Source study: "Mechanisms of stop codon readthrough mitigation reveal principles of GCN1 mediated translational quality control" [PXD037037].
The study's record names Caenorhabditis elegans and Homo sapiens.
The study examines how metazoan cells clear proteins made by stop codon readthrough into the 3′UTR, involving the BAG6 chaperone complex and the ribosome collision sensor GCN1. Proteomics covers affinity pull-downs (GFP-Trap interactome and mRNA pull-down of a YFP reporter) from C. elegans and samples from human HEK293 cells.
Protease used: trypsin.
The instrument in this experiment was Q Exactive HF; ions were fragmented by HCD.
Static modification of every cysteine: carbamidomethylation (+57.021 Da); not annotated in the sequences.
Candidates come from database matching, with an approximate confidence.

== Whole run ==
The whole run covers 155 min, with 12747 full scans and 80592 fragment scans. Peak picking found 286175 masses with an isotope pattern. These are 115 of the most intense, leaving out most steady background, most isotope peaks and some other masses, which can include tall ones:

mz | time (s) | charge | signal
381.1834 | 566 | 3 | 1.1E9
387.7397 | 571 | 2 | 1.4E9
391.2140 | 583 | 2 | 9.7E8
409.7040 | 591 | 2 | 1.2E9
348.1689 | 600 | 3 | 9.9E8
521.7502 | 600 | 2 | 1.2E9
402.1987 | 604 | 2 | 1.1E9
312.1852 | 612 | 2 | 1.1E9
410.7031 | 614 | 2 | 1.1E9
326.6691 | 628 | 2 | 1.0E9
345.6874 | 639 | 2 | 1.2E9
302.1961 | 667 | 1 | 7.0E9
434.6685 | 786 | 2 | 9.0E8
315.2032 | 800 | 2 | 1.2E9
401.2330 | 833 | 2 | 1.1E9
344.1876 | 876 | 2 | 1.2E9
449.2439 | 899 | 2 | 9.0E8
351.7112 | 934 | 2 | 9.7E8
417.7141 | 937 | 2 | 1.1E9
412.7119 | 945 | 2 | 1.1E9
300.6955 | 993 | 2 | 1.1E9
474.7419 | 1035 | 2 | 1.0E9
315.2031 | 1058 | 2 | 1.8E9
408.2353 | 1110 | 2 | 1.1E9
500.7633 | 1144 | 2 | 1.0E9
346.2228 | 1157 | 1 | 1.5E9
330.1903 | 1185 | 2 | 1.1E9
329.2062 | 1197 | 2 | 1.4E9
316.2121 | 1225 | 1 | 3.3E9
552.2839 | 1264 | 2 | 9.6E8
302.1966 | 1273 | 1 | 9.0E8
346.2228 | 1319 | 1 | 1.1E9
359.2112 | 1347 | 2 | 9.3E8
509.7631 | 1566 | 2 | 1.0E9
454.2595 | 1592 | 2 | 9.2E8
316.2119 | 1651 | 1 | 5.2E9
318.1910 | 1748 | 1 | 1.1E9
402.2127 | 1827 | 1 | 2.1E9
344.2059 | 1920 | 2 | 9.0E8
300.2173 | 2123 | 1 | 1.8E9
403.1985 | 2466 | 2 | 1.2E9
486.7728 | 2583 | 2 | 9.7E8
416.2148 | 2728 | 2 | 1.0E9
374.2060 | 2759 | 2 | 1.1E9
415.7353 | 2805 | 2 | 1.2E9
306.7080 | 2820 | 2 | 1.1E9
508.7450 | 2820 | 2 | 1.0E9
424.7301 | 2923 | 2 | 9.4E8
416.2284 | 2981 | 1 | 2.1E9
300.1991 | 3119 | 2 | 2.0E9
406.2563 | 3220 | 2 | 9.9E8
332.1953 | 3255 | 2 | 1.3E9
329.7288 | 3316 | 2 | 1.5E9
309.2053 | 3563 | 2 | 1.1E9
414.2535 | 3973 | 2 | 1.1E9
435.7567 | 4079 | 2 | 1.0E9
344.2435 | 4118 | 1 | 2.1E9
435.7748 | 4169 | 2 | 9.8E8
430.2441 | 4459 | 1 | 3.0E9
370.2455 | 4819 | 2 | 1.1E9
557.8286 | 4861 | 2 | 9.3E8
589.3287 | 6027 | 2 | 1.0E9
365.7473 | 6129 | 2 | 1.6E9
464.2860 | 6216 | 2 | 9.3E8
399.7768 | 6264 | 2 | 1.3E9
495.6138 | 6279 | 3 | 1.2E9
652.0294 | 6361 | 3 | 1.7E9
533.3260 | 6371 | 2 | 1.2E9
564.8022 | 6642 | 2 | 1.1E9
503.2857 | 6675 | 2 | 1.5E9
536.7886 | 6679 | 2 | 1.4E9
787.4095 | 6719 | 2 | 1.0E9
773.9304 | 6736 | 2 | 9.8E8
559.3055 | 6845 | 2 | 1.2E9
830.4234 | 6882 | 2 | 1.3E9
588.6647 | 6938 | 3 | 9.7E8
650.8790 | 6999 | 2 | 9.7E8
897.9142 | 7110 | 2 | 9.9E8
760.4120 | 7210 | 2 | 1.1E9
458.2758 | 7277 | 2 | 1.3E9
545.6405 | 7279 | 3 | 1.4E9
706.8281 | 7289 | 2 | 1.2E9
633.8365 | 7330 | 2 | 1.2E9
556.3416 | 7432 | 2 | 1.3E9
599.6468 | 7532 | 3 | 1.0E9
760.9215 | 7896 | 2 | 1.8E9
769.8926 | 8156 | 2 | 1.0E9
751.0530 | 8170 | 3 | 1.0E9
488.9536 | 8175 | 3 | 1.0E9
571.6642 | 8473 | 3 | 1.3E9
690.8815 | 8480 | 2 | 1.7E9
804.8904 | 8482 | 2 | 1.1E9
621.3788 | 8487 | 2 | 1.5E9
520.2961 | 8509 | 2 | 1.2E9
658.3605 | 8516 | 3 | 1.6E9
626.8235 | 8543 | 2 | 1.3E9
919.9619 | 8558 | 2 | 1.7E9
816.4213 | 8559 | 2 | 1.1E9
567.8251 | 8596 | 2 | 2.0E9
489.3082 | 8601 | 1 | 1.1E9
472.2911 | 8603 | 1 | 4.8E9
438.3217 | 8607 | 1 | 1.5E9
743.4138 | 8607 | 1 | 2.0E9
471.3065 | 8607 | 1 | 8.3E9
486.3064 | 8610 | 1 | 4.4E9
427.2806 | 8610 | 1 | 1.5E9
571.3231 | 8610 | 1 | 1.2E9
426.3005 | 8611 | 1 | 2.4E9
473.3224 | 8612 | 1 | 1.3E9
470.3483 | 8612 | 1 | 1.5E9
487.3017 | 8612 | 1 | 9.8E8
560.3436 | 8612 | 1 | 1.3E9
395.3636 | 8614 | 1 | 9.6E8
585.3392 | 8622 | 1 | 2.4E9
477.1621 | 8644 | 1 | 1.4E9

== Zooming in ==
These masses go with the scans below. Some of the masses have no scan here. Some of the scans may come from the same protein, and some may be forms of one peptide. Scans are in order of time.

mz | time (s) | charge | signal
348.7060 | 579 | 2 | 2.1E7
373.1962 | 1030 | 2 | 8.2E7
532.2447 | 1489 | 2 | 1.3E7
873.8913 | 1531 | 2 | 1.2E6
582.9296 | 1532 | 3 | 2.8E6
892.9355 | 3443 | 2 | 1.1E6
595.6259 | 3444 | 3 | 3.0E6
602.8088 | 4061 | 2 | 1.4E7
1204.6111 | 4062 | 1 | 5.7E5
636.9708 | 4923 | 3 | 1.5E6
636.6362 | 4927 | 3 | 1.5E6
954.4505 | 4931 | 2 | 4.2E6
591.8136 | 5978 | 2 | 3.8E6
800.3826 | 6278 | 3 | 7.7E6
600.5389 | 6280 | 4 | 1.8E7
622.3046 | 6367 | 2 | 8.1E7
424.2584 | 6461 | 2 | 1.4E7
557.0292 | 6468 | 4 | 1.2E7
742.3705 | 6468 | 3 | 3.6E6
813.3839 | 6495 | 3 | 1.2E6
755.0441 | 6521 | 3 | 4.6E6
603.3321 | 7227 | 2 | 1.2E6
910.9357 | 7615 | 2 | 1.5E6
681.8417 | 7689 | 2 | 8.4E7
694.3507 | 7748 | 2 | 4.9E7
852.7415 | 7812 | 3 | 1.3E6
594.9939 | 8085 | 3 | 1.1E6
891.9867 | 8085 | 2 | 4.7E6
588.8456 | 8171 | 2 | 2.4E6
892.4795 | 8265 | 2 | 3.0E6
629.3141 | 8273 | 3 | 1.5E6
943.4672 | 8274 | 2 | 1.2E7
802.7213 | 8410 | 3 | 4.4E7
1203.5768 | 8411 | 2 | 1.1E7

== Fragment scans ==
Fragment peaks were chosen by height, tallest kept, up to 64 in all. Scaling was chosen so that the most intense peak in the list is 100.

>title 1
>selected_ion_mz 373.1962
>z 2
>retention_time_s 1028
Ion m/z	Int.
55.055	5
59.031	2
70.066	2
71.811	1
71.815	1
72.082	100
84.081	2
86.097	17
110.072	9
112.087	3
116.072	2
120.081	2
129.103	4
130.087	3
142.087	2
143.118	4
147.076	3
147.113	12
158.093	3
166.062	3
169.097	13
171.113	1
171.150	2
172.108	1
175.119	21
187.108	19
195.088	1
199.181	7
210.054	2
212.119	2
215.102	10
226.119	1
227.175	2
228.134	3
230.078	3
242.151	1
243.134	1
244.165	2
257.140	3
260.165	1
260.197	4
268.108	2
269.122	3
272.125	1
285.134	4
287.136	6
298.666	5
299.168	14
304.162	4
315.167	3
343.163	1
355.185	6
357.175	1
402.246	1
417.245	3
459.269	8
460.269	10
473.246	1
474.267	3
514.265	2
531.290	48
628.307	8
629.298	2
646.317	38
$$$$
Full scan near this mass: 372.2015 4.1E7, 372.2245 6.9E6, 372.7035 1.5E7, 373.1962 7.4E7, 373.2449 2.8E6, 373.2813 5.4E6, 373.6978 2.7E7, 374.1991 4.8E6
Candidates: {"VDGGIER": "good, 95%"}
Protein: Very-long-chain 3-oxooacyl-coA reductase let-767 (let-767, Q09517)
Identified fragments: immonium V (72.082), immonium L/I (86.097), immonium R-NH3 (112.087), internal GI-CO (143.118), y1-NH3 (158.093), internal GI (171.113), y1 (175.119), a2 (187.108), b2 (215.102), internal GGI (228.134), internal DGG (230.078), internal IE (243.134), y5-H2O++ (257.140), b3 (272.125), y2-NH3 (287.136), y2 (304.162), internal DGGI (343.163), internal GGIE (357.175), y3 (417.245), y4 (474.267), y5-NH3 (514.265), y5 (531.290), y6-H2O (628.307), y6 (646.317)

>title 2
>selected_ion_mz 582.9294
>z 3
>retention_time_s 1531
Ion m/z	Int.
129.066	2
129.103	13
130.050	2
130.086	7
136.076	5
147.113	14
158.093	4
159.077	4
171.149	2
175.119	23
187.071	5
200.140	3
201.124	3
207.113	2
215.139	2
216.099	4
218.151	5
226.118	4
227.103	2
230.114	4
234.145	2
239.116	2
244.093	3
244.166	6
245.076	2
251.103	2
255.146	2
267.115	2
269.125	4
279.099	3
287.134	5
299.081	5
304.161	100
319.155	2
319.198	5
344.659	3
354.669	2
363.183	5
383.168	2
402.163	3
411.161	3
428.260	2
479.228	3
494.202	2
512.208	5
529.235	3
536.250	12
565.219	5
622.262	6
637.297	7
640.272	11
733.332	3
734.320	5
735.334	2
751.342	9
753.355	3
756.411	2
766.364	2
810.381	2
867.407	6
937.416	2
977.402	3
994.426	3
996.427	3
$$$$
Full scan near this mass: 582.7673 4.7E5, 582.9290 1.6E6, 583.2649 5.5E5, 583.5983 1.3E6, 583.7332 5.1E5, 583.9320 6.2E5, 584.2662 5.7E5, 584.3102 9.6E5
Candidates: {"DGTHTQLGGENTGCTAK": "firm, 99%"}
Protein: L-type lectin-like domain-containing protein (ile-2, Q22170)
Identified fragments: y1-H2O (129.103), y1-NH3 (130.086), y1 (147.113), y2-H2O (200.140), y2-NH3 (201.124), y2 (218.151), internal GGE (244.093), y6++ (319.155), y3 (319.198), a4 (383.168), internal GENT (402.163), b4 (411.161), y4 (479.228), b5-H2O (494.202), b5 (512.208), y5 (536.250), b6-H2O (622.262), y6 (637.297), b6 (640.272), y7-H2O (733.332), y7-NH3 (734.320), b7-H2O (735.334), y7 (751.342), b7 (753.355), b8 (810.381), b9 (867.407), y9 (937.416), y10-NH3 (977.402), y10 (994.426), b10 (996.427)

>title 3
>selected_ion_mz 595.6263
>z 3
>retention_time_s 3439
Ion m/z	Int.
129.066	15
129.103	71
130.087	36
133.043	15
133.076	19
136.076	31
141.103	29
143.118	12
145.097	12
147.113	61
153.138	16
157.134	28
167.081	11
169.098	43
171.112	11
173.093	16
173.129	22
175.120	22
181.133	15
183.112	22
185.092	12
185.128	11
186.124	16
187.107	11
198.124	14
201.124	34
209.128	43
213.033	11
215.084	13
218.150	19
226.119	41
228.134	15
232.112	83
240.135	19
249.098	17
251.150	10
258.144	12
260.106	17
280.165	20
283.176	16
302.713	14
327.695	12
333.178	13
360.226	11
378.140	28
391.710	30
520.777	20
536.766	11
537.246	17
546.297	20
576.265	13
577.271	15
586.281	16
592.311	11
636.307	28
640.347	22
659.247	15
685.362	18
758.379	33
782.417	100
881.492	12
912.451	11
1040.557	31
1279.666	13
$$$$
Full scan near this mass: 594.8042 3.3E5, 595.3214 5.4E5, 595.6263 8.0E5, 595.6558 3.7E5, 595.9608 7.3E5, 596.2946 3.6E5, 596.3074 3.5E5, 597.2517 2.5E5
Candidates: {"CVGSEGSLNVPSTHNVK": "good, 90%"}
Protein: Nicotinic receptor-associated protein 4 (nra-4, H2KYE0)
Identified fragments: y1-H2O (129.103), y1-NH3 (130.087), a1 (133.043), y1 (147.113), a2 (232.112), internal GSL-H2O (240.135), internal GSL (258.144), b2 (260.106), y3 (360.226), y7++ (391.710), internal PSTHN (537.246), y10-NH3++ (546.297), internal PSTHNV (636.307), b7-H2O (659.247), y6 (685.362), y7 (782.417), y8 (881.492)

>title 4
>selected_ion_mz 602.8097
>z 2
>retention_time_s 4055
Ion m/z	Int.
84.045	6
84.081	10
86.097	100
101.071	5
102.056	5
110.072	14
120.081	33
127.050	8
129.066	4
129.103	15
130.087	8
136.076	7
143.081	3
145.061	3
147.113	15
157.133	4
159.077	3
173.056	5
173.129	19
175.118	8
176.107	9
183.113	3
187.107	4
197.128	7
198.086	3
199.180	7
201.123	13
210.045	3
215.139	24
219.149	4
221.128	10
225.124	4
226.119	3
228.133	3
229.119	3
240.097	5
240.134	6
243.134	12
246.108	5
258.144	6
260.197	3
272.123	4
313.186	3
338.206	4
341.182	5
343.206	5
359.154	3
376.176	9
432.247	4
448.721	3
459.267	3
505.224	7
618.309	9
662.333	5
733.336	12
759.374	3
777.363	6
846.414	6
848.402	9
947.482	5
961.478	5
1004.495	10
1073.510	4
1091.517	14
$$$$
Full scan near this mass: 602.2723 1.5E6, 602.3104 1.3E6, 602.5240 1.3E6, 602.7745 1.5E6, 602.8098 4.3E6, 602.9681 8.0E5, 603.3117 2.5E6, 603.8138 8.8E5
Candidates: {"ISGTIDLENDK": "firm, 99%"}
Protein: Nicotinic receptor-associated protein 4 (nra-4, H2KYE0)
Identified fragments: immonium E-H2O (84.045), immonium K-NH3 (84.081), immonium L/I (86.097), immonium E (102.056), internal SG-H2O (127.050), y1-H2O (129.103), y1-NH3 (130.087), internal SG (145.061), y1 (147.113), internal GT (159.077), a2 (173.129), b2-H2O (183.113), internal TI-H2O (197.128), b2 (201.123), internal TI (215.139), internal LE-H2O (225.124), internal ID (229.119), b3-H2O (240.134), internal LE (243.134), internal SGT (246.108), b3 (258.144), b4-H2O (341.182), y3-NH3 (359.154), y3 (376.176), y4 (505.224), y5 (618.309), y6 (733.336), y7 (846.414), y9 (1004.495), y10-H2O (1073.510), y10 (1091.517)

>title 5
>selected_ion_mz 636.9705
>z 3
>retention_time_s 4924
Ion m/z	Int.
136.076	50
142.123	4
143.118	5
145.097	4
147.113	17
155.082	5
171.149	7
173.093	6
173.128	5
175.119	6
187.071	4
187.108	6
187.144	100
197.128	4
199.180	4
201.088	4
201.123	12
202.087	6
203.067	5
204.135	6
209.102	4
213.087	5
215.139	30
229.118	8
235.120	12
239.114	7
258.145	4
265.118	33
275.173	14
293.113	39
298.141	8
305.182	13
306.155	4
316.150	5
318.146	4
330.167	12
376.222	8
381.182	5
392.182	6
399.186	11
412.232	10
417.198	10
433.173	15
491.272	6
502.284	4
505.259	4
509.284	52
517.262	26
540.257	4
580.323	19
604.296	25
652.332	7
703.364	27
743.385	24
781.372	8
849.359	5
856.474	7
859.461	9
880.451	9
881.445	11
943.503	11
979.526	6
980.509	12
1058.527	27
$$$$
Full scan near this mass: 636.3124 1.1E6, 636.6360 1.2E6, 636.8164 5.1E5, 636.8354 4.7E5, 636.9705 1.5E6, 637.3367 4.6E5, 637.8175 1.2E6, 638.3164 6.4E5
Candidates: {"LTDSPGYDAEGVVSPDGTK isolated at M+1": "firm, 98%"}
Protein: Protein TolB (tag-10, G5EG67)
Identified fragments: immonium Y (136.076), y1 (147.113), internal PG (155.082), internal AE-CO (173.093), internal DA (187.071), internal VS (187.108), a2 (187.144), b2-H2O (197.128), internal AE (201.088), internal DS (203.067), internal PD (213.087), b2 (215.139), y3 (305.182), internal PGY (318.146), b3 (330.167), b4-H2O (399.186), b4 (417.198), internal PGYD (433.173), y5 (517.262), y6 (604.296), y7 (703.364), b8 (849.359), y9 (859.461)

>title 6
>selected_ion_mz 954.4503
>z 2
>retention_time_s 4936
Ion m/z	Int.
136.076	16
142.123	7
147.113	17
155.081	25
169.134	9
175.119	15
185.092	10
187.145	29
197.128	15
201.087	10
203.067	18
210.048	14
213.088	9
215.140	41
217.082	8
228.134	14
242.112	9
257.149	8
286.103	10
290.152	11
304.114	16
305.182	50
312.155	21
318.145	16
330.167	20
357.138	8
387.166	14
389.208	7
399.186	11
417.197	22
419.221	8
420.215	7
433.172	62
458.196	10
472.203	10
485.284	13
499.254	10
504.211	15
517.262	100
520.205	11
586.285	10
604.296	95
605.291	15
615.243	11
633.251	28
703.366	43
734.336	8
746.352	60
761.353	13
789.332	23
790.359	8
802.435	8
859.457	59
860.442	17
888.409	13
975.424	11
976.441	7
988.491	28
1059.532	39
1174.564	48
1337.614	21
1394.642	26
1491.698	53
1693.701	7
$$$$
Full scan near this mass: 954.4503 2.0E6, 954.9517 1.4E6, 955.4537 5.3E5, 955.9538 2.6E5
Candidates: {"LTDSPGYDAEGVVSPDGTK": "firm, 99%"}
Protein: Protein TolB (tag-10, G5EG67)
Identified fragments: immonium Y (136.076), y1 (147.113), internal PG (155.081), internal SP (185.092), a2 (187.145), b2-H2O (197.128), internal AE (201.087), internal DS (203.067), internal PD (213.088), b2 (215.140), internal TD (217.082), internal SPG (242.112), internal TDS-H2O (286.103), internal TDS (304.114), y3 (305.182), b3-H2O (312.155), internal PGY (318.145), b3 (330.167), internal DSPG (357.138), b4-H2O (399.186), b4 (417.197), y4 (420.215), internal PGYD (433.172), y5-H2O (499.254), internal PGYDA (504.211), y5 (517.262), y6-H2O (586.285), y6 (604.296), internal PGYDAE (633.251), y7 (703.366), b7 (734.336), y15++ (746.352), y8 (802.435), y9 (859.457), y10 (988.491), y11 (1059.532), y12 (1174.564), y13 (1337.614), y14 (1394.642), y15 (1491.698)

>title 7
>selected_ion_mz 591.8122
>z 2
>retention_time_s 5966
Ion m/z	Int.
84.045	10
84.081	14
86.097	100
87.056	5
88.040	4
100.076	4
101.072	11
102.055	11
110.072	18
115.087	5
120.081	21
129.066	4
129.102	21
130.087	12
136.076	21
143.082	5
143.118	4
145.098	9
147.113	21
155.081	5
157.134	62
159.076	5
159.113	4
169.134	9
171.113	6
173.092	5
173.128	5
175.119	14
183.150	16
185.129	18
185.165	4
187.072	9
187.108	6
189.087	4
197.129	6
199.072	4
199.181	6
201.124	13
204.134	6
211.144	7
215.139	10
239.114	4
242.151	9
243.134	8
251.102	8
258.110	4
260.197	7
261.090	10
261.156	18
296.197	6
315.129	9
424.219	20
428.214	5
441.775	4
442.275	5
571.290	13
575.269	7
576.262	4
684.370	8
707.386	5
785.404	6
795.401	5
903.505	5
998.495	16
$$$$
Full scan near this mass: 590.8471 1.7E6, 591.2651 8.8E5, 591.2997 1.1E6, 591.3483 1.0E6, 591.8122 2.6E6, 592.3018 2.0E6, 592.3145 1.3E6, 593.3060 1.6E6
Candidates: {"ALGEQLFYGGK": "firm, 99%"}
Protein: Probable elongation factor 1-beta/1-delta 2 (eef-1B.2, Q9U2H9)
Identified fragments: immonium E-H2O (84.045), immonium K-NH3 (84.081), immonium L/I (86.097), immonium Q (101.072), immonium E (102.055), immonium F (120.081), y1-H2O (129.102), y1-NH3 (130.087), immonium Y (136.076), internal LG-CO (143.118), y1 (147.113), a2 (157.134), internal GE-CO (159.076), internal LG (171.113), b2 (185.129), internal GE (187.072), y2-NH3 (187.108), y2 (204.134), b3 (242.151), internal EQ (258.110), y3 (261.156), internal GEQ (315.129), y4 (424.219), internal LGEQ (428.214), y5 (571.290), y6 (684.370), y7-NH3 (795.401), y9 (998.495)

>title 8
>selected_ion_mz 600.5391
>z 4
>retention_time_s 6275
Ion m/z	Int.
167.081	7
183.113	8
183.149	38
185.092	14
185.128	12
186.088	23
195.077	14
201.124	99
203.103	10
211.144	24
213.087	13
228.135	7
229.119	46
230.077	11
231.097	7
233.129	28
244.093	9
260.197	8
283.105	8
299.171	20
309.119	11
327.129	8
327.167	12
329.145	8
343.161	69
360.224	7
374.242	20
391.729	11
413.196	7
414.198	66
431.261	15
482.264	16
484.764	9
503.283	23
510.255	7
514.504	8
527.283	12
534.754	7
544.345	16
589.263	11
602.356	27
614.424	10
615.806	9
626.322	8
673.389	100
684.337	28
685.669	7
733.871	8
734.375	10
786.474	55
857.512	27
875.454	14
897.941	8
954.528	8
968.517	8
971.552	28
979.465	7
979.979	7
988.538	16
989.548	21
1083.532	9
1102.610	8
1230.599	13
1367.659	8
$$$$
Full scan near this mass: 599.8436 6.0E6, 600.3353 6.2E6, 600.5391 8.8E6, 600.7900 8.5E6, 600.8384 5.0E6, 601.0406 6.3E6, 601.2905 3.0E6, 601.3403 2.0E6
Candidates: {"ETNPYDNVVHFDGETHLANVK": "firm, 99%"}
Protein: Protein TolB (tag-10, G5EG67)
Identified fragments: a2 (203.103), b2-H2O (213.087), b2 (231.097), b3-H2O (327.129), y3 (360.224), y7++ (391.729), y4 (431.261), y9++ (484.764), y18++++ (514.504), y5 (544.345), y11++ (615.806), y12++ (684.337), y18+++ (685.669), y13++ (733.871), y13++ iso1 (734.375), y16++ (897.941), y9 (968.517), y17++ (979.465), y10 (1083.532), y11 (1230.599), y12 (1367.659)

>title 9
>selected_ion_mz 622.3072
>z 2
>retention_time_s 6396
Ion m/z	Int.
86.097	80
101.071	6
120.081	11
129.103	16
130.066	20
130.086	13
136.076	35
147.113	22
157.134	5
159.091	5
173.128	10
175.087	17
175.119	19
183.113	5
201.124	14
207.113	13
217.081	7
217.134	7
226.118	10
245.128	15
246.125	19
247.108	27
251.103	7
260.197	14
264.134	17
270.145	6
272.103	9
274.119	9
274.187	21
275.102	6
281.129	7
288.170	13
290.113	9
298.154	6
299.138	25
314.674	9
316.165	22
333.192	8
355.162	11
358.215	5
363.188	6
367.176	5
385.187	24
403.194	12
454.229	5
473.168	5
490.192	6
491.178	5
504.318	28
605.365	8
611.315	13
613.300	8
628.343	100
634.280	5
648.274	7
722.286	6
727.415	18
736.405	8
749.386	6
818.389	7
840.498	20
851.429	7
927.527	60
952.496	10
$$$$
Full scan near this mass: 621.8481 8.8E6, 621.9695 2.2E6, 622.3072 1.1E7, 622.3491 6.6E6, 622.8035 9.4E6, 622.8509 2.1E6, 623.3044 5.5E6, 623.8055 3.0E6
Candidates: {"QYTDMTPFIK": "firm, 99%"}
Protein: Serine carboxypeptidase ctsa-1.1 (ctsa-1.1, P52717)
Identified fragments: immonium L/I (86.097), a1 (101.071), immonium F (120.081), y1-H2O (129.103), y1-NH3 (130.086), immonium Y (136.076), y1 (147.113), y2 (260.197), a2 (264.134), b2-H2O (274.119), b2-NH3 (275.102), internal PFI (358.215), b4-H2O (490.192), b4-NH3 (491.178), y4 (504.318), y5 (605.365), precursor-H2O++ (613.300), b6-H2O (722.286), y6 (736.405), y7 (851.429)

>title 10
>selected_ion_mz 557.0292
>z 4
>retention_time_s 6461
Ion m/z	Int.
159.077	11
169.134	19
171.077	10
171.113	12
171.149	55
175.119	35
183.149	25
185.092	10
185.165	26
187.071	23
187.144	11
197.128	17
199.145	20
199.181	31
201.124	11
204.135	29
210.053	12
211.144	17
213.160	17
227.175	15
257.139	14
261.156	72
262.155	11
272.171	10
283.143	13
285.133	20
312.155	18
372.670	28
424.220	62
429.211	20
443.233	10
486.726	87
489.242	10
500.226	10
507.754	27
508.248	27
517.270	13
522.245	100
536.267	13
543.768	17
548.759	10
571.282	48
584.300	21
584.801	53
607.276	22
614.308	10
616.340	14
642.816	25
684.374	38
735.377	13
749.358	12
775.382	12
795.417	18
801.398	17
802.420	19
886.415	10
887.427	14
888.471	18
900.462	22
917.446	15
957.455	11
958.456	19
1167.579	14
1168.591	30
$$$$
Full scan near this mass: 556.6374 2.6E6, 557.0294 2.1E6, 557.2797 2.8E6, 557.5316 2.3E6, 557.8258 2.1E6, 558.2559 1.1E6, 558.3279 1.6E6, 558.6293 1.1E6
Compared with scan 7, the neutral mass is about 1042.48 Da heavier. Shared peaks include scan 7's y2, y3, y4, y5 and y6.
Candidates: {"HFNAHHLDAALGEQLFYGGK": "firm, 99%"}
Protein: Probable elongation factor 1-beta/1-delta 2 (eef-1B.2, Q9U2H9)
Identified fragments: internal DA-CO (159.077), internal LG (171.113), internal DA (187.071), y2 (204.135), a2 (257.139), y3 (261.156), b2 (285.133), b6++ (372.670), y4 (424.220), b7++ (429.211), b8++ (486.726), b9++ (522.245), b10-H2O++ (548.759), y5 (571.282), b5 (607.276), b11++ (614.308), b12++ (642.816), y6 (684.374), y15-NH3++ (801.398)

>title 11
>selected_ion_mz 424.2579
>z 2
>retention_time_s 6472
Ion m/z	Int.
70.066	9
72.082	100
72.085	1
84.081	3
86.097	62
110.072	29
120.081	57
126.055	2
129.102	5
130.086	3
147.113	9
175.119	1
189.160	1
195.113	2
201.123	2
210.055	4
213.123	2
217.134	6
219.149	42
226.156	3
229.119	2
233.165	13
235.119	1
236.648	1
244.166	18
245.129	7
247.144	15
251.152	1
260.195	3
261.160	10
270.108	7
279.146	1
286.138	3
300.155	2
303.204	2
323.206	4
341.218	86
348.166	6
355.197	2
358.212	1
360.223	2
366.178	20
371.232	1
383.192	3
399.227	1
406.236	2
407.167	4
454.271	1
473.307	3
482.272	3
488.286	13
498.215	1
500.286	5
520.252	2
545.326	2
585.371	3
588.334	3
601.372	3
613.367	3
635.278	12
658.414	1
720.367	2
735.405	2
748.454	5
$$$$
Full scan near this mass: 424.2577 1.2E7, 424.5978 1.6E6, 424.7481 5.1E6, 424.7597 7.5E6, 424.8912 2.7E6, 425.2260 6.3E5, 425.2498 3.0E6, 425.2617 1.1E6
Candidates: no peptide assigned

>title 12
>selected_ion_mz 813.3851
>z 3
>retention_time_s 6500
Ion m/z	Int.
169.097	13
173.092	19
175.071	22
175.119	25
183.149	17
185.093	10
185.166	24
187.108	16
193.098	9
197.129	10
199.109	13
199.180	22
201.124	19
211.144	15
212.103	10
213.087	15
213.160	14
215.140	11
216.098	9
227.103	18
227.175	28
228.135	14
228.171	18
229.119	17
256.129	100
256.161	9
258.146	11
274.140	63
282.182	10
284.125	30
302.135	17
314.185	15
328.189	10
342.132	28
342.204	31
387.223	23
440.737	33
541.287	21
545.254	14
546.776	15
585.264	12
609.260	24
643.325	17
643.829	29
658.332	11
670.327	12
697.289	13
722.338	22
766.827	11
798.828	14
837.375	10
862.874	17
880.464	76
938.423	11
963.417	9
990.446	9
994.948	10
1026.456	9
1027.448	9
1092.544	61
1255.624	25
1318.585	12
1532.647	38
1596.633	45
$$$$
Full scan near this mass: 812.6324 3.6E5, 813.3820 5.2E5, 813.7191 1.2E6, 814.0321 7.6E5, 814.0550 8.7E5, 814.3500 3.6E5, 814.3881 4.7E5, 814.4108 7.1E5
Candidates: {"SSVILDVKPW(ox)DDETDLGEM(ox)EK": "speculative, 25%", "SSVILDVKP(ox)WDDETDLGEM(ox)EK": "speculative, 10%"}
Positional isomers that this scan does not fully resolve.
Protein: Probable elongation factor 1-beta/1-delta 2 (eef-1B.2, Q9U2H9) (or a close relative), if the peptide is right
Identified fragments (first sequence): b2 (175.071), b3-H2O (256.129), y2-H2O (258.146), b3 (274.140), internal LDV (328.189), internal ILD (342.204), b4 (387.223), y5-CH4SO (545.254), y5 (609.260), y6 (722.338), y13-CH4SO++ (766.827), y13++ (798.828), y7 (837.375), y14++ (862.874), y8 (938.423), y17++ (1026.456), y13-CH4SO (1532.647), y13 (1596.633)

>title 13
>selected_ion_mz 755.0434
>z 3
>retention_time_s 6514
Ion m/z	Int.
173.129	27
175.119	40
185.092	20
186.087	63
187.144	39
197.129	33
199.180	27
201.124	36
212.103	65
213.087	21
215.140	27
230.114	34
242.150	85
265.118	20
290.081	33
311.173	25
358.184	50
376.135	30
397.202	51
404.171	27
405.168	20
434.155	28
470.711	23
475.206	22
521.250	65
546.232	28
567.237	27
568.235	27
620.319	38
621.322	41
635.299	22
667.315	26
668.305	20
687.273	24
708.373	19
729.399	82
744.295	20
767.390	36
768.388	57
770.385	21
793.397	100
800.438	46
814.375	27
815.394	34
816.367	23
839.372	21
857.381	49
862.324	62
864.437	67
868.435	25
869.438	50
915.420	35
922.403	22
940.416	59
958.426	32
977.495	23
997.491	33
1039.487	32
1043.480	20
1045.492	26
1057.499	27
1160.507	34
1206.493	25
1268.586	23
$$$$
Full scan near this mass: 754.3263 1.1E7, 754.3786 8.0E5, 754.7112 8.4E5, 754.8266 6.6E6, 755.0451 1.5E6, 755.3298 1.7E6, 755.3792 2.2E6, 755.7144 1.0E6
Candidates: {"EYEHQGITVQTIAPMM(ox)VATK": "tentative, 45%", "EYEHQGITVQTIAPM(ox)MVATK": "tentative, 45%"}
Positional isomers that this scan does not fully resolve.
Protein: Very-long-chain 3-oxooacyl-coA reductase let-767 (let-767, Q09517)
Identified fragments (first sequence): y4-NH3++ (201.124), a2 (265.118), internal PMM(ox) (376.135), y7++ (397.202), b8-H2O++ (470.711), internal PMM(ox)V (475.206), b11-NH3++ (635.299), b5 (687.273), y7-CH4SO (729.399), b6 (744.295), y7 (793.397), y8-CH4SO (800.438), b7-H2O (839.372), b7 (857.381), y8 (864.437), b8-H2O (940.416), b8 (958.426), y18-NH3++ (977.495), b9-H2O (1039.487), b9 (1057.499), b11-H2O (1268.586)

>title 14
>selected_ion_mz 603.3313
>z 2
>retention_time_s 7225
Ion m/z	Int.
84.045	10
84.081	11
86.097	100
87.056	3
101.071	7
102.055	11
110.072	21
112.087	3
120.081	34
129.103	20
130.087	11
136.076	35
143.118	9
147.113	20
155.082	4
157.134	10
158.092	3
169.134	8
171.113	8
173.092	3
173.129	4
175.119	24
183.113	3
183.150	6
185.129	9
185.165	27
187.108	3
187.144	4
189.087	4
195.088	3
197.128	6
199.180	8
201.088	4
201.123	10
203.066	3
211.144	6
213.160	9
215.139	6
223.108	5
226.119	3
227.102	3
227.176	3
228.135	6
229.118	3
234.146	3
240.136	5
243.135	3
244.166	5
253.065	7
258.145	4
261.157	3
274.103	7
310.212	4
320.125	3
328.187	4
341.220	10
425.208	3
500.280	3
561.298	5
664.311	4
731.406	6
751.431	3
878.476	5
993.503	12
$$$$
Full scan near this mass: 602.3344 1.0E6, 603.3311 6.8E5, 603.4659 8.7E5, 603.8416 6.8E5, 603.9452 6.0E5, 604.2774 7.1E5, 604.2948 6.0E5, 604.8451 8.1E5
Candidates: {"LVDFGLATVDR": "firm, 99%"}
Protein: non-specific serine/threonine protein kinase (cdc-7, O01493)
Identified fragments: immonium L/I (86.097), immonium R-NH3 (112.087), immonium F (120.081), y1-NH3 (158.092), y1 (175.119), a2 (185.165), b2 (213.160), internal DFG (320.125), b3 (328.187), y5 (561.298), y7 (731.406), y8 (878.476), y9 (993.503)

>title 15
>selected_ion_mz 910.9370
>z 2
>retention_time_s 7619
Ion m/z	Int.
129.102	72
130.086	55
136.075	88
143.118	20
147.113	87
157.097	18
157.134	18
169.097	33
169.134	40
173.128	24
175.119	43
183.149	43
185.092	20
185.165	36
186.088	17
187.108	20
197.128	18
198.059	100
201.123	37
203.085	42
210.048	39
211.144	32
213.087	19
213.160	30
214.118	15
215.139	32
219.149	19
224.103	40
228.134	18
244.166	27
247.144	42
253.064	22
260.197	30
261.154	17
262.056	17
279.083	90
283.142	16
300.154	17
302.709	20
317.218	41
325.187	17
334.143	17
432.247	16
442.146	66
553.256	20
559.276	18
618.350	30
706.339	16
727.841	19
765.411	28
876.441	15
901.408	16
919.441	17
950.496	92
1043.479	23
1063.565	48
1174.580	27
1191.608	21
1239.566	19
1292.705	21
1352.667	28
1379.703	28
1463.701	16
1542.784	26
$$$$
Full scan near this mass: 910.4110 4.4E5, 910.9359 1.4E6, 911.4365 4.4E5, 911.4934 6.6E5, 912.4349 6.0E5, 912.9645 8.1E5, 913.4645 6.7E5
Candidates: {"MM(ox)YSTQIGQFSVDGIK": "fair, 75%", "M(ox)MYSTQIGQFSVDGIK": "speculative, 20%"}
Positional isomers that this scan does not fully resolve.
Protein: protein disulfide-isomerase (CELE_Y49E10.4, Q9XTU8)
Identified fragments (first sequence): y1-H2O (129.102), y1-NH3 (130.086), immonium Y (136.075), y1 (147.113), y2 (260.197), b2 (279.083), y3 (317.218), y4 (432.247), b3 (442.146), y6 (618.350), y7 (765.411), y8-NH3 (876.441), y9 (950.496), y10 (1063.565), y13 (1379.703), y14 (1542.784)

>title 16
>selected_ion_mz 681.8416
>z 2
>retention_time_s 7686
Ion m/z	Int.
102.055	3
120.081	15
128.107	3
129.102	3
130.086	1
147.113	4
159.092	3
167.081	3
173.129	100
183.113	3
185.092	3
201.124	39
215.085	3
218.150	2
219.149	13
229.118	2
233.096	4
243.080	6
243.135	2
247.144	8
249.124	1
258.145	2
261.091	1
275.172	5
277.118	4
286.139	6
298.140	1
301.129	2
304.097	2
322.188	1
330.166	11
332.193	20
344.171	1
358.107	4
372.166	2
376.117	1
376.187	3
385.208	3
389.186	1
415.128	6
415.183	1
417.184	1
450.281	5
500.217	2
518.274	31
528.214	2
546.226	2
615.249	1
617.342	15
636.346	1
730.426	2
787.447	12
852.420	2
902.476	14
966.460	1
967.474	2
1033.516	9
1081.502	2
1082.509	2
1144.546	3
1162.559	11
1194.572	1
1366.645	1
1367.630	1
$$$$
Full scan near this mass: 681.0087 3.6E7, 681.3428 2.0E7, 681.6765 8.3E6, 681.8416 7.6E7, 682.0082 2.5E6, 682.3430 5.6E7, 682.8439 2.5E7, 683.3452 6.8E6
Candidates: {"SIEMDGLVWGGAK": "firm, 99%"}
Protein: Probable elongation factor 1-beta/1-delta 2 (eef-1B.2, Q9U2H9) (or a close relative)
Identified fragments: immonium E (102.055), y1-H2O (129.102), y1-NH3 (130.086), y1 (147.113), immonium W (159.092), a2 (173.129), b2-H2O (183.113), b2 (201.124), y2 (218.150), internal EM-CO (233.096), internal EM-H2O (243.080), internal IE (243.135), y3-NH3 (258.145), internal EM (261.091), y3 (275.172), internal DGL (286.139), internal WGG (301.129), internal MDG (304.097), b3 (330.166), y4 (332.193), internal EMD-H2O (358.107), internal WGGA (372.166), internal EMD (376.117), internal DGLV (385.208), internal MDGL (417.184), y5 (518.274), b6-H2O (615.249), y6 (617.342), y7 (730.426), y8 (787.447), y9 (902.476), y10 (1033.516), y11-H2O (1144.546), y11 (1162.559)
Probable second peptide in the scan: VFEVSLGDLNNSEADFRK (3+), giving b2 (247.144), b3 (376.187), y3 (450.281), y5 (636.346), y7 (852.420), y8 (966.460)

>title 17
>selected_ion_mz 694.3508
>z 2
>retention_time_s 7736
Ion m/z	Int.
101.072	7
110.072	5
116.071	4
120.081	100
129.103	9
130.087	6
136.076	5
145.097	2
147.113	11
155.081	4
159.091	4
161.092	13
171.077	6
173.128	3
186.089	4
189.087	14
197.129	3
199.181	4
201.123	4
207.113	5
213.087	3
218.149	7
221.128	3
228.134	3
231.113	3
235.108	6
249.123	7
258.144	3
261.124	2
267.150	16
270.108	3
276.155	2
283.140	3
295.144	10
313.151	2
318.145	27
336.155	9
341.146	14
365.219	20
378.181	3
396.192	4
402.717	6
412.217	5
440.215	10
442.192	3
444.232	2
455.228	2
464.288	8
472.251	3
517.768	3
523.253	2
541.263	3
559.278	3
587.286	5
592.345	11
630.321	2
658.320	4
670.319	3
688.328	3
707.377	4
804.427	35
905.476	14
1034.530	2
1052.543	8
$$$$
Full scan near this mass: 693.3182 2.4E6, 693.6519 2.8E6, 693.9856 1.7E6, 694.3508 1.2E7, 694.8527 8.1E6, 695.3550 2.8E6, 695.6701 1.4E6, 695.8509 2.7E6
Candidates: {"TSFFTPDGAVFAK": "firm, 99%"}
Protein: Very-long-chain 3-oxooacyl-coA reductase let-767 (let-767, Q09517)
Identified fragments: immonium F (120.081), y1-H2O (129.103), y1-NH3 (130.087), y1 (147.113), a2 (161.092), b2-H2O (171.077), b2 (189.087), y2-NH3 (201.123), internal SF-CO (207.113), internal PD (213.087), y2 (218.149), internal FT-CO (221.128), internal GAV (228.134), internal FT-H2O (231.113), internal SF (235.108), internal FT (249.123), internal FF-CO (267.150), internal PDG (270.108), internal FF (295.144), b3-H2O (318.145), b3 (336.155), internal PDGA (341.146), y3 (365.219), internal FFT-H2O (378.181), internal FFT (396.192), y8++ (402.717), internal PDGAV (440.215), y9-H2O++ (444.232), y4 (464.288), y10-H2O++ (517.768), internal PDGAVF (587.286), y6 (592.345), y7 (707.377), y8 (804.427), y9 (905.476), y10-H2O (1034.530), y10 (1052.543)

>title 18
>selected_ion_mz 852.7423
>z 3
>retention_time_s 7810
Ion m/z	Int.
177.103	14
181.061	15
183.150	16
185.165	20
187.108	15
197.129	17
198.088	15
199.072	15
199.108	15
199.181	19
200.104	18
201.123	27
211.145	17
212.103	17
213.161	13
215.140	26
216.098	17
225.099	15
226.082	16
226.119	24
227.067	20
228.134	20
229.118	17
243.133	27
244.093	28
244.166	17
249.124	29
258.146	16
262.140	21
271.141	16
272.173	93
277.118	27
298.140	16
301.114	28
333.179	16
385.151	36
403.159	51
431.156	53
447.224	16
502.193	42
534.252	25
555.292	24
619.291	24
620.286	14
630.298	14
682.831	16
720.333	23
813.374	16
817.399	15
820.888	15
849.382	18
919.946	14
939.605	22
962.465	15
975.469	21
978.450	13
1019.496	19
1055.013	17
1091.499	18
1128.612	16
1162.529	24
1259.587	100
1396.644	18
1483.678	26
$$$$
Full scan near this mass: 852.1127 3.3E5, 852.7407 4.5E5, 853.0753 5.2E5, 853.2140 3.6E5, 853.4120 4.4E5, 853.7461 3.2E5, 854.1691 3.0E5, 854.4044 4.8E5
Candidates: {"QN(deam)GFAAQIEISHPAEIEWSNADK": "firm, 99%"}
Protein: Nicotinic receptor-associated protein 4 (nra-4, H2KYE0)
Identified fragments: internal AQ (200.104), internal IS (201.123), internal IE-CO (215.140), a2 (216.098), internal SH (225.099), b2-H2O (226.082), b2-NH3 (227.067), internal IE (243.133), b2 (244.093), y2 (262.140), internal AAQ (271.141), internal PAE (298.140), b3 (301.114), y3 (333.179), internal EWS-H2O (385.151), internal EWS (403.159), b4-NH3 (431.156), y4 (447.224), b5-NH3 (502.193), y5 (534.252), y11++ (630.298), y6 (720.333), y7 (849.382), y16++ (919.946), y8 (962.465), y17-NH3++ (975.469), y18++ (1019.496), y19++ (1055.013), y9 (1091.499), y10 (1162.529), y11 (1259.587), y12 (1396.644), y13 (1483.678)

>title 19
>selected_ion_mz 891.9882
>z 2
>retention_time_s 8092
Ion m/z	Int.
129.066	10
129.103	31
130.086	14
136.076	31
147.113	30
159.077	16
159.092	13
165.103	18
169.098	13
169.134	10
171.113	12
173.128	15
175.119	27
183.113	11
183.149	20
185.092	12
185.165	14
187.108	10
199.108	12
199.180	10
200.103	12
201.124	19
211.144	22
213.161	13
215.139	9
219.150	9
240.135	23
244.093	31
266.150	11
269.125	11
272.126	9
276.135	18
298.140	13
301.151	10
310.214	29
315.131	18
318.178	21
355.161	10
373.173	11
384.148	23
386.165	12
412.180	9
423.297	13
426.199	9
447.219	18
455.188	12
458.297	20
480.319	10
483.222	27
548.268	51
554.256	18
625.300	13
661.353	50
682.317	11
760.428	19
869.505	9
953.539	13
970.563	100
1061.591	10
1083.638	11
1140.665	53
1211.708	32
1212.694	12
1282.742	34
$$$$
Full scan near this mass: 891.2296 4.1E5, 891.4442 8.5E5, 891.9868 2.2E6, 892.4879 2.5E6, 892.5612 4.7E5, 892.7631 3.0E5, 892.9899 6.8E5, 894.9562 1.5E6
Candidates: {"GTVDGAAAGLPLVLTENGK": "firm, 99%"}
Protein: Nicotinic receptor-associated protein 4 (nra-4, H2KYE0)
Identified fragments: internal GA (129.066), y1-H2O (129.103), y1-NH3 (130.086), y1 (147.113), b2 (159.077), internal GL (171.113), internal TV-CO (173.128), internal TV-H2O (183.113), internal LP-CO (183.149), internal LV-CO (185.165), y2-NH3 (187.108), internal GAA (200.103), internal TV (201.124), internal LP (211.144), internal LV (213.161), internal LT (215.139), b3-H2O (240.135), internal EN (244.093), internal VDG (272.126), y3-NH3 (301.151), internal PLV (310.214), internal DGAA (315.131), y3 (318.178), b4-H2O (355.161), b4 (373.173), b5-H2O (412.180), internal LPLV (423.297), y4 (447.219), b6-H2O (483.222), y5 (548.268), b7-H2O (554.256), b8-H2O (625.300), y6 (661.353), b9-H2O (682.317), y7 (760.428), y9-NH3 (953.539), y9 (970.563), y10 (1083.638), y11 (1140.665), y12 (1211.708), y13 (1282.742)

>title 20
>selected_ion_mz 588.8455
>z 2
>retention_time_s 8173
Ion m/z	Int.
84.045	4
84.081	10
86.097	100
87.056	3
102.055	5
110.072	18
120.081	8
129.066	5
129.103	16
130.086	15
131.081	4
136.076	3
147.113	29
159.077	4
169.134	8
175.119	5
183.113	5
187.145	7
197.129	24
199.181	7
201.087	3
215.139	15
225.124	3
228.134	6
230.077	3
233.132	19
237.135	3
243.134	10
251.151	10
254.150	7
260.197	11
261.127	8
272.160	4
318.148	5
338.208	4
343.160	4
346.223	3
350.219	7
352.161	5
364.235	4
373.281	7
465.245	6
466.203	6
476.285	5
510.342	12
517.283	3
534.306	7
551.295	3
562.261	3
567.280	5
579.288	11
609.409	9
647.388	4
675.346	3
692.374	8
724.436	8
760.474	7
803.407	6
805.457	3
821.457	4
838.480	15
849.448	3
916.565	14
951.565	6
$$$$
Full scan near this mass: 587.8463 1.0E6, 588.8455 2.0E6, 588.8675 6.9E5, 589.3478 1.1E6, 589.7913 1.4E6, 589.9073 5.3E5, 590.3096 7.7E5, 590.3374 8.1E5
Candidates: {"M(ox)IGVLLPYVR": "firm, 99%"}
Protein: Innexin-5 (inx-5, Q23027)
Identified fragments: immonium L/I (86.097), immonium Y (136.076), y1 (175.119), b2-CH4SO (197.129), a2 (233.132), b3-CH4SO (254.150), b2 (261.127), b3 (318.148), y4-NH3 (517.283), y4 (534.306), y5 (647.388), y6 (760.474), y8 (916.565)

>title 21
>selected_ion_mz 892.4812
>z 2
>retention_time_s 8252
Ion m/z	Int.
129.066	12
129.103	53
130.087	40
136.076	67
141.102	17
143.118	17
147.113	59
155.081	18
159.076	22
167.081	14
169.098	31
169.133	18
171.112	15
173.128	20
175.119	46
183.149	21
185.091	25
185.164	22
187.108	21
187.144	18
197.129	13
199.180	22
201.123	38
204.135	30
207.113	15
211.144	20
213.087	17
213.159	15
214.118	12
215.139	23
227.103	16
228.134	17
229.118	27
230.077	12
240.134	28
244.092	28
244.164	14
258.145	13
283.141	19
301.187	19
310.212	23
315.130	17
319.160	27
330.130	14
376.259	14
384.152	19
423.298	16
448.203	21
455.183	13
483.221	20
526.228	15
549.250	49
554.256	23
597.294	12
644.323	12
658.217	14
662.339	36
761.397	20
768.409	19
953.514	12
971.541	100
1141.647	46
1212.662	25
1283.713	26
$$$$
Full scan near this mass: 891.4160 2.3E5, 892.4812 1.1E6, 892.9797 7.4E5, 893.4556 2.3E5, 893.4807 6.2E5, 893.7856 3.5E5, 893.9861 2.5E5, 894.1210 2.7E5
Relative to scan 19, this peptide measures about 0.99 Da heavier. Recurring here: that scan's b2 and y1. Moved by the same mass: that scan's y3 to 319.160, y4 to 448.203, y5 to 549.250, y6 to 662.339, y7 to 761.397.
Candidates: {"GTVDGAAAGLPLVLTEN(deam)GK": "firm, 99%"}
Protein: Nicotinic receptor-associated protein 4 (nra-4, H2KYE0)
Identified fragments: internal GA (129.066), y1-H2O (129.103), y1-NH3 (130.087), internal GL-CO (143.118), y1 (147.113), b2 (159.076), internal GL (171.112), internal TV-CO (173.128), internal LP-CO (183.149), internal LV-CO (185.164), y2-NH3 (187.108), internal LT-CO (187.144), internal LT-H2O (197.129), internal TV (201.123), y2 (204.135), internal LP (211.144), internal LV (213.159), internal AAA (214.118), internal LT (215.139), b3-H2O (240.134), internal DGA (244.092), b3 (258.145), internal PLV (310.212), internal DGAA (315.130), y3 (319.160), internal LPLV (423.298), y4 (448.203), b6-H2O (483.221), y5 (549.250), b7-H2O (554.256), y6-H2O (644.323), y6 (662.339), y7 (761.397), y9 (971.541), y11 (1141.647), y13 (1283.713)

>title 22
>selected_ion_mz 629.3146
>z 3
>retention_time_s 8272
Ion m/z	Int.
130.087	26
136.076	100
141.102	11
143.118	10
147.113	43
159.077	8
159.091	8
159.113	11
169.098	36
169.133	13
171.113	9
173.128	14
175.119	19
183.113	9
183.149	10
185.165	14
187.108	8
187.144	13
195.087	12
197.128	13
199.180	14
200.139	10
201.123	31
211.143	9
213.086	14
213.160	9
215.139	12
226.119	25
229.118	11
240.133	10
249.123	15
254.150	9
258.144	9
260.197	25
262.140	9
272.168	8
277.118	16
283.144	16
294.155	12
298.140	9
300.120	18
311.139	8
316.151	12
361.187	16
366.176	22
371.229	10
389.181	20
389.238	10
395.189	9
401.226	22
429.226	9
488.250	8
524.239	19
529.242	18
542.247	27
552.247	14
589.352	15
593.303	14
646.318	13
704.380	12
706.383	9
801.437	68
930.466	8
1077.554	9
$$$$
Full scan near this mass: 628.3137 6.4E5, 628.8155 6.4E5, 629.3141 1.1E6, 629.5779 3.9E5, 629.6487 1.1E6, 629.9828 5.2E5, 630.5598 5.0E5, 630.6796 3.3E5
Candidates: {"VSAPAGYYFEPDSIEIK": "firm, 99%"}
Protein: Nicotinic receptor-associated protein 4 (nra-4, H2KYE0)
Identified fragments: y1-NH3 (130.087), immonium Y (136.076), y1 (147.113), internal SA (159.077), a2 (159.113), b2-H2O (169.098), internal SI-CO (173.128), internal SI-H2O (183.113), b2 (187.108), internal SI (201.123), internal PD (213.086), internal PAG (226.119), b3-H2O (240.133), internal FE-CO (249.123), b3 (258.144), y2 (260.197), internal FE (277.118), internal YF-CO (283.144), internal DSI-H2O (298.140), internal PDS (300.120), internal YF (311.139), internal DSI (316.151), y3-H2O (371.229), internal PAGY (389.181), y3 (389.238), y7++ (401.226), internal PDSIE (542.247), internal PAGYY (552.247), y5 (589.352), b7 (646.318), y6 (704.380), y7 (801.437), y8 (930.466), y9 (1077.554)

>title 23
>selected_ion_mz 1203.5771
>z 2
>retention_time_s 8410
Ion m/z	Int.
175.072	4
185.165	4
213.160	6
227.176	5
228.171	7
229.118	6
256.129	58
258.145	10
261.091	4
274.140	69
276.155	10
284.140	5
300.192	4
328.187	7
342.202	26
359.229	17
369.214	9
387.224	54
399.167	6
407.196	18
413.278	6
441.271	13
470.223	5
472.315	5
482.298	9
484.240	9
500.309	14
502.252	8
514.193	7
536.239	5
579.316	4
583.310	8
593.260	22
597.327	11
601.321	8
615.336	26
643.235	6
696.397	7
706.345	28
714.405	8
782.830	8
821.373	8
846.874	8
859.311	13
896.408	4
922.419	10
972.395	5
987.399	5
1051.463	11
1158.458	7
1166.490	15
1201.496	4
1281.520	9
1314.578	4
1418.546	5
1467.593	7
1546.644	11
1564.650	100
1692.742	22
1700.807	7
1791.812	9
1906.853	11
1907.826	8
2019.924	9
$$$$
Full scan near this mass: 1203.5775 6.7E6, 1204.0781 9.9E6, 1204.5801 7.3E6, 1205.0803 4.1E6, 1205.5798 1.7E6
Candidates: {"SSVILDVKPWDDETDLGEMEK": "firm, 99%"}
Protein: Probable elongation factor 1-beta/1-delta 2 (eef-1B.2, Q9U2H9) (or a close relative)
Identified fragments: b2 (175.072), internal VI-CO (185.165), internal VI (213.160), internal IL (227.176), internal VK (228.171), internal LD (229.118), b3-H2O (256.129), y2-H2O (258.145), internal EM (261.091), b3 (274.140), y2 (276.155), internal PW (284.140), internal SVI (300.192), internal LDV (328.187), internal ILD (342.202), a4 (359.229), b4-H2O (369.214), b4 (387.224), internal PWD (399.167), y3 (407.196), internal SVIL (413.278), internal VILD (441.271), a5 (472.315), b5-H2O (482.298), b5 (500.309), internal PWDD (514.193), y4 (536.239), y5 (593.260), b6-H2O (597.327), b6 (615.336), internal PWDDE (643.235), b7-H2O (696.397), y6 (706.345), b7 (714.405), y13++ (782.830), y7 (821.373), y14++ (846.874), y15++ (896.408), y8 (922.419), y9 (1051.463), y10 (1166.490), y11 (1281.520), y12 (1467.593), y13-H2O (1546.644), y13 (1564.650), y14 (1692.742), b15 (1700.807), y15 (1791.812), y16 (1906.853), y17 (2019.924)

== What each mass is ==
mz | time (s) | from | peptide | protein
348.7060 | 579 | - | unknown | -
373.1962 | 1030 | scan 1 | VDGGIER | let-767
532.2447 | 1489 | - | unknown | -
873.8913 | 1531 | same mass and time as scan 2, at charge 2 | DGTHTQLGGENTGCTAK | ile-2
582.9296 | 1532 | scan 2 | DGTHTQLGGENTGCTAK | ile-2
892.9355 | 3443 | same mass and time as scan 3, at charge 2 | CVGSEGSLNVPSTHNVK | nra-4
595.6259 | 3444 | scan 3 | CVGSEGSLNVPSTHNVK | nra-4
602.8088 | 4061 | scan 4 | ISGTIDLENDK | nra-4
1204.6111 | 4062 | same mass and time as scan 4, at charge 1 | ISGTIDLENDK | nra-4
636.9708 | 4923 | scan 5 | LTDSPGYDAEGVVSPDGTK isolated at M+1 | tag-10
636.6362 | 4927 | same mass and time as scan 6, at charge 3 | LTDSPGYDAEGVVSPDGTK | tag-10
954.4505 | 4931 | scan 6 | LTDSPGYDAEGVVSPDGTK | tag-10
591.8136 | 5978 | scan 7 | ALGEQLFYGGK | eef-1B.2
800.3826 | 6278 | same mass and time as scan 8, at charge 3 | ETNPYDNVVHFDGETHLANVK | tag-10
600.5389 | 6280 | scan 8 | ETNPYDNVVHFDGETHLANVK | tag-10
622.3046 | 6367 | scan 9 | QYTDMTPFIK | ctsa-1.1
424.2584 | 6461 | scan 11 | unknown | -
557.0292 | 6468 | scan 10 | HFNAHHLDAALGEQLFYGGK | eef-1B.2
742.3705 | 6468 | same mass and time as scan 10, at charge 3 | HFNAHHLDAALGEQLFYGGK | eef-1B.2
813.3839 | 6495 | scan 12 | SSVILDVKPW(ox)DDETDLGEM(ox)EK (only a guess) | eef-1B.2 (or a close relative), if the peptide is right
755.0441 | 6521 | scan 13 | EYEHQGITVQTIAPMM(ox)VATK (site uncertain) | let-767
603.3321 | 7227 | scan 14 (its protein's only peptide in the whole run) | LVDFGLATVDR | cdc-7 (rests on one peptide)
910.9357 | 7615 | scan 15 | MM(ox)YSTQIGQFSVDGIK (site uncertain) | protein disulfide-isomerase (Q9XTU8)
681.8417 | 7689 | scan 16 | SIEMDGLVWGGAK | eef-1B.2 (or a close relative)
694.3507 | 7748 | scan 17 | TSFFTPDGAVFAK | let-767
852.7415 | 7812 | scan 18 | QN(deam)GFAAQIEISHPAEIEWSNADK | nra-4
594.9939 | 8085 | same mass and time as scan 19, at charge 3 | GTVDGAAAGLPLVLTENGK | nra-4
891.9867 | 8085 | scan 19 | GTVDGAAAGLPLVLTENGK | nra-4
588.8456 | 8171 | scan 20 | M(ox)IGVLLPYVR | inx-5
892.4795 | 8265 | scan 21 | GTVDGAAAGLPLVLTEN(deam)GK | nra-4
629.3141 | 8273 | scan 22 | VSAPAGYYFEPDSIEIK | nra-4
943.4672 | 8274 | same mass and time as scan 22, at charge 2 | VSAPAGYYFEPDSIEIK | nra-4
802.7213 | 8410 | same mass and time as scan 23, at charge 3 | SSVILDVKPWDDETDLGEMEK | eef-1B.2 (or a close relative)
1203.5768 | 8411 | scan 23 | SSVILDVKPWDDETDLGEMEK | eef-1B.2 (or a close relative)

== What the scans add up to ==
- Scans 1, 13 and 17: 3 peptides of Very-long-chain 3-oxooacyl-coA reductase let-767 (let-767, Q09517). These scans cover residues 147-153, 219-238 and 245-257 of its 316 residues.
- Scans 3, 4, 18, 19, 21 and 22: 5 peptides of Nicotinic receptor-associated protein 4 (nra-4, H2KYE0). These scans cover residues 78-94, 119-137, 230-246, 546-568 and 627-637 of its 1123 residues.
- Scans 5, 6 and 8: 2 peptides of Protein TolB (tag-10, G5EG67). These scans cover residues 54-74 and 211-229 of its 473 residues.
- Scans 7, 10, 16 and 23: 4 peptides of Probable elongation factor 1-beta/1-delta 2 (eef-1B.2, Q9U2H9). These scans cover residues 12-31, 177-197 and 201-213 of its 263 residues. 2 of the peptides could also come from a close relative. Scan 12 may belong here too.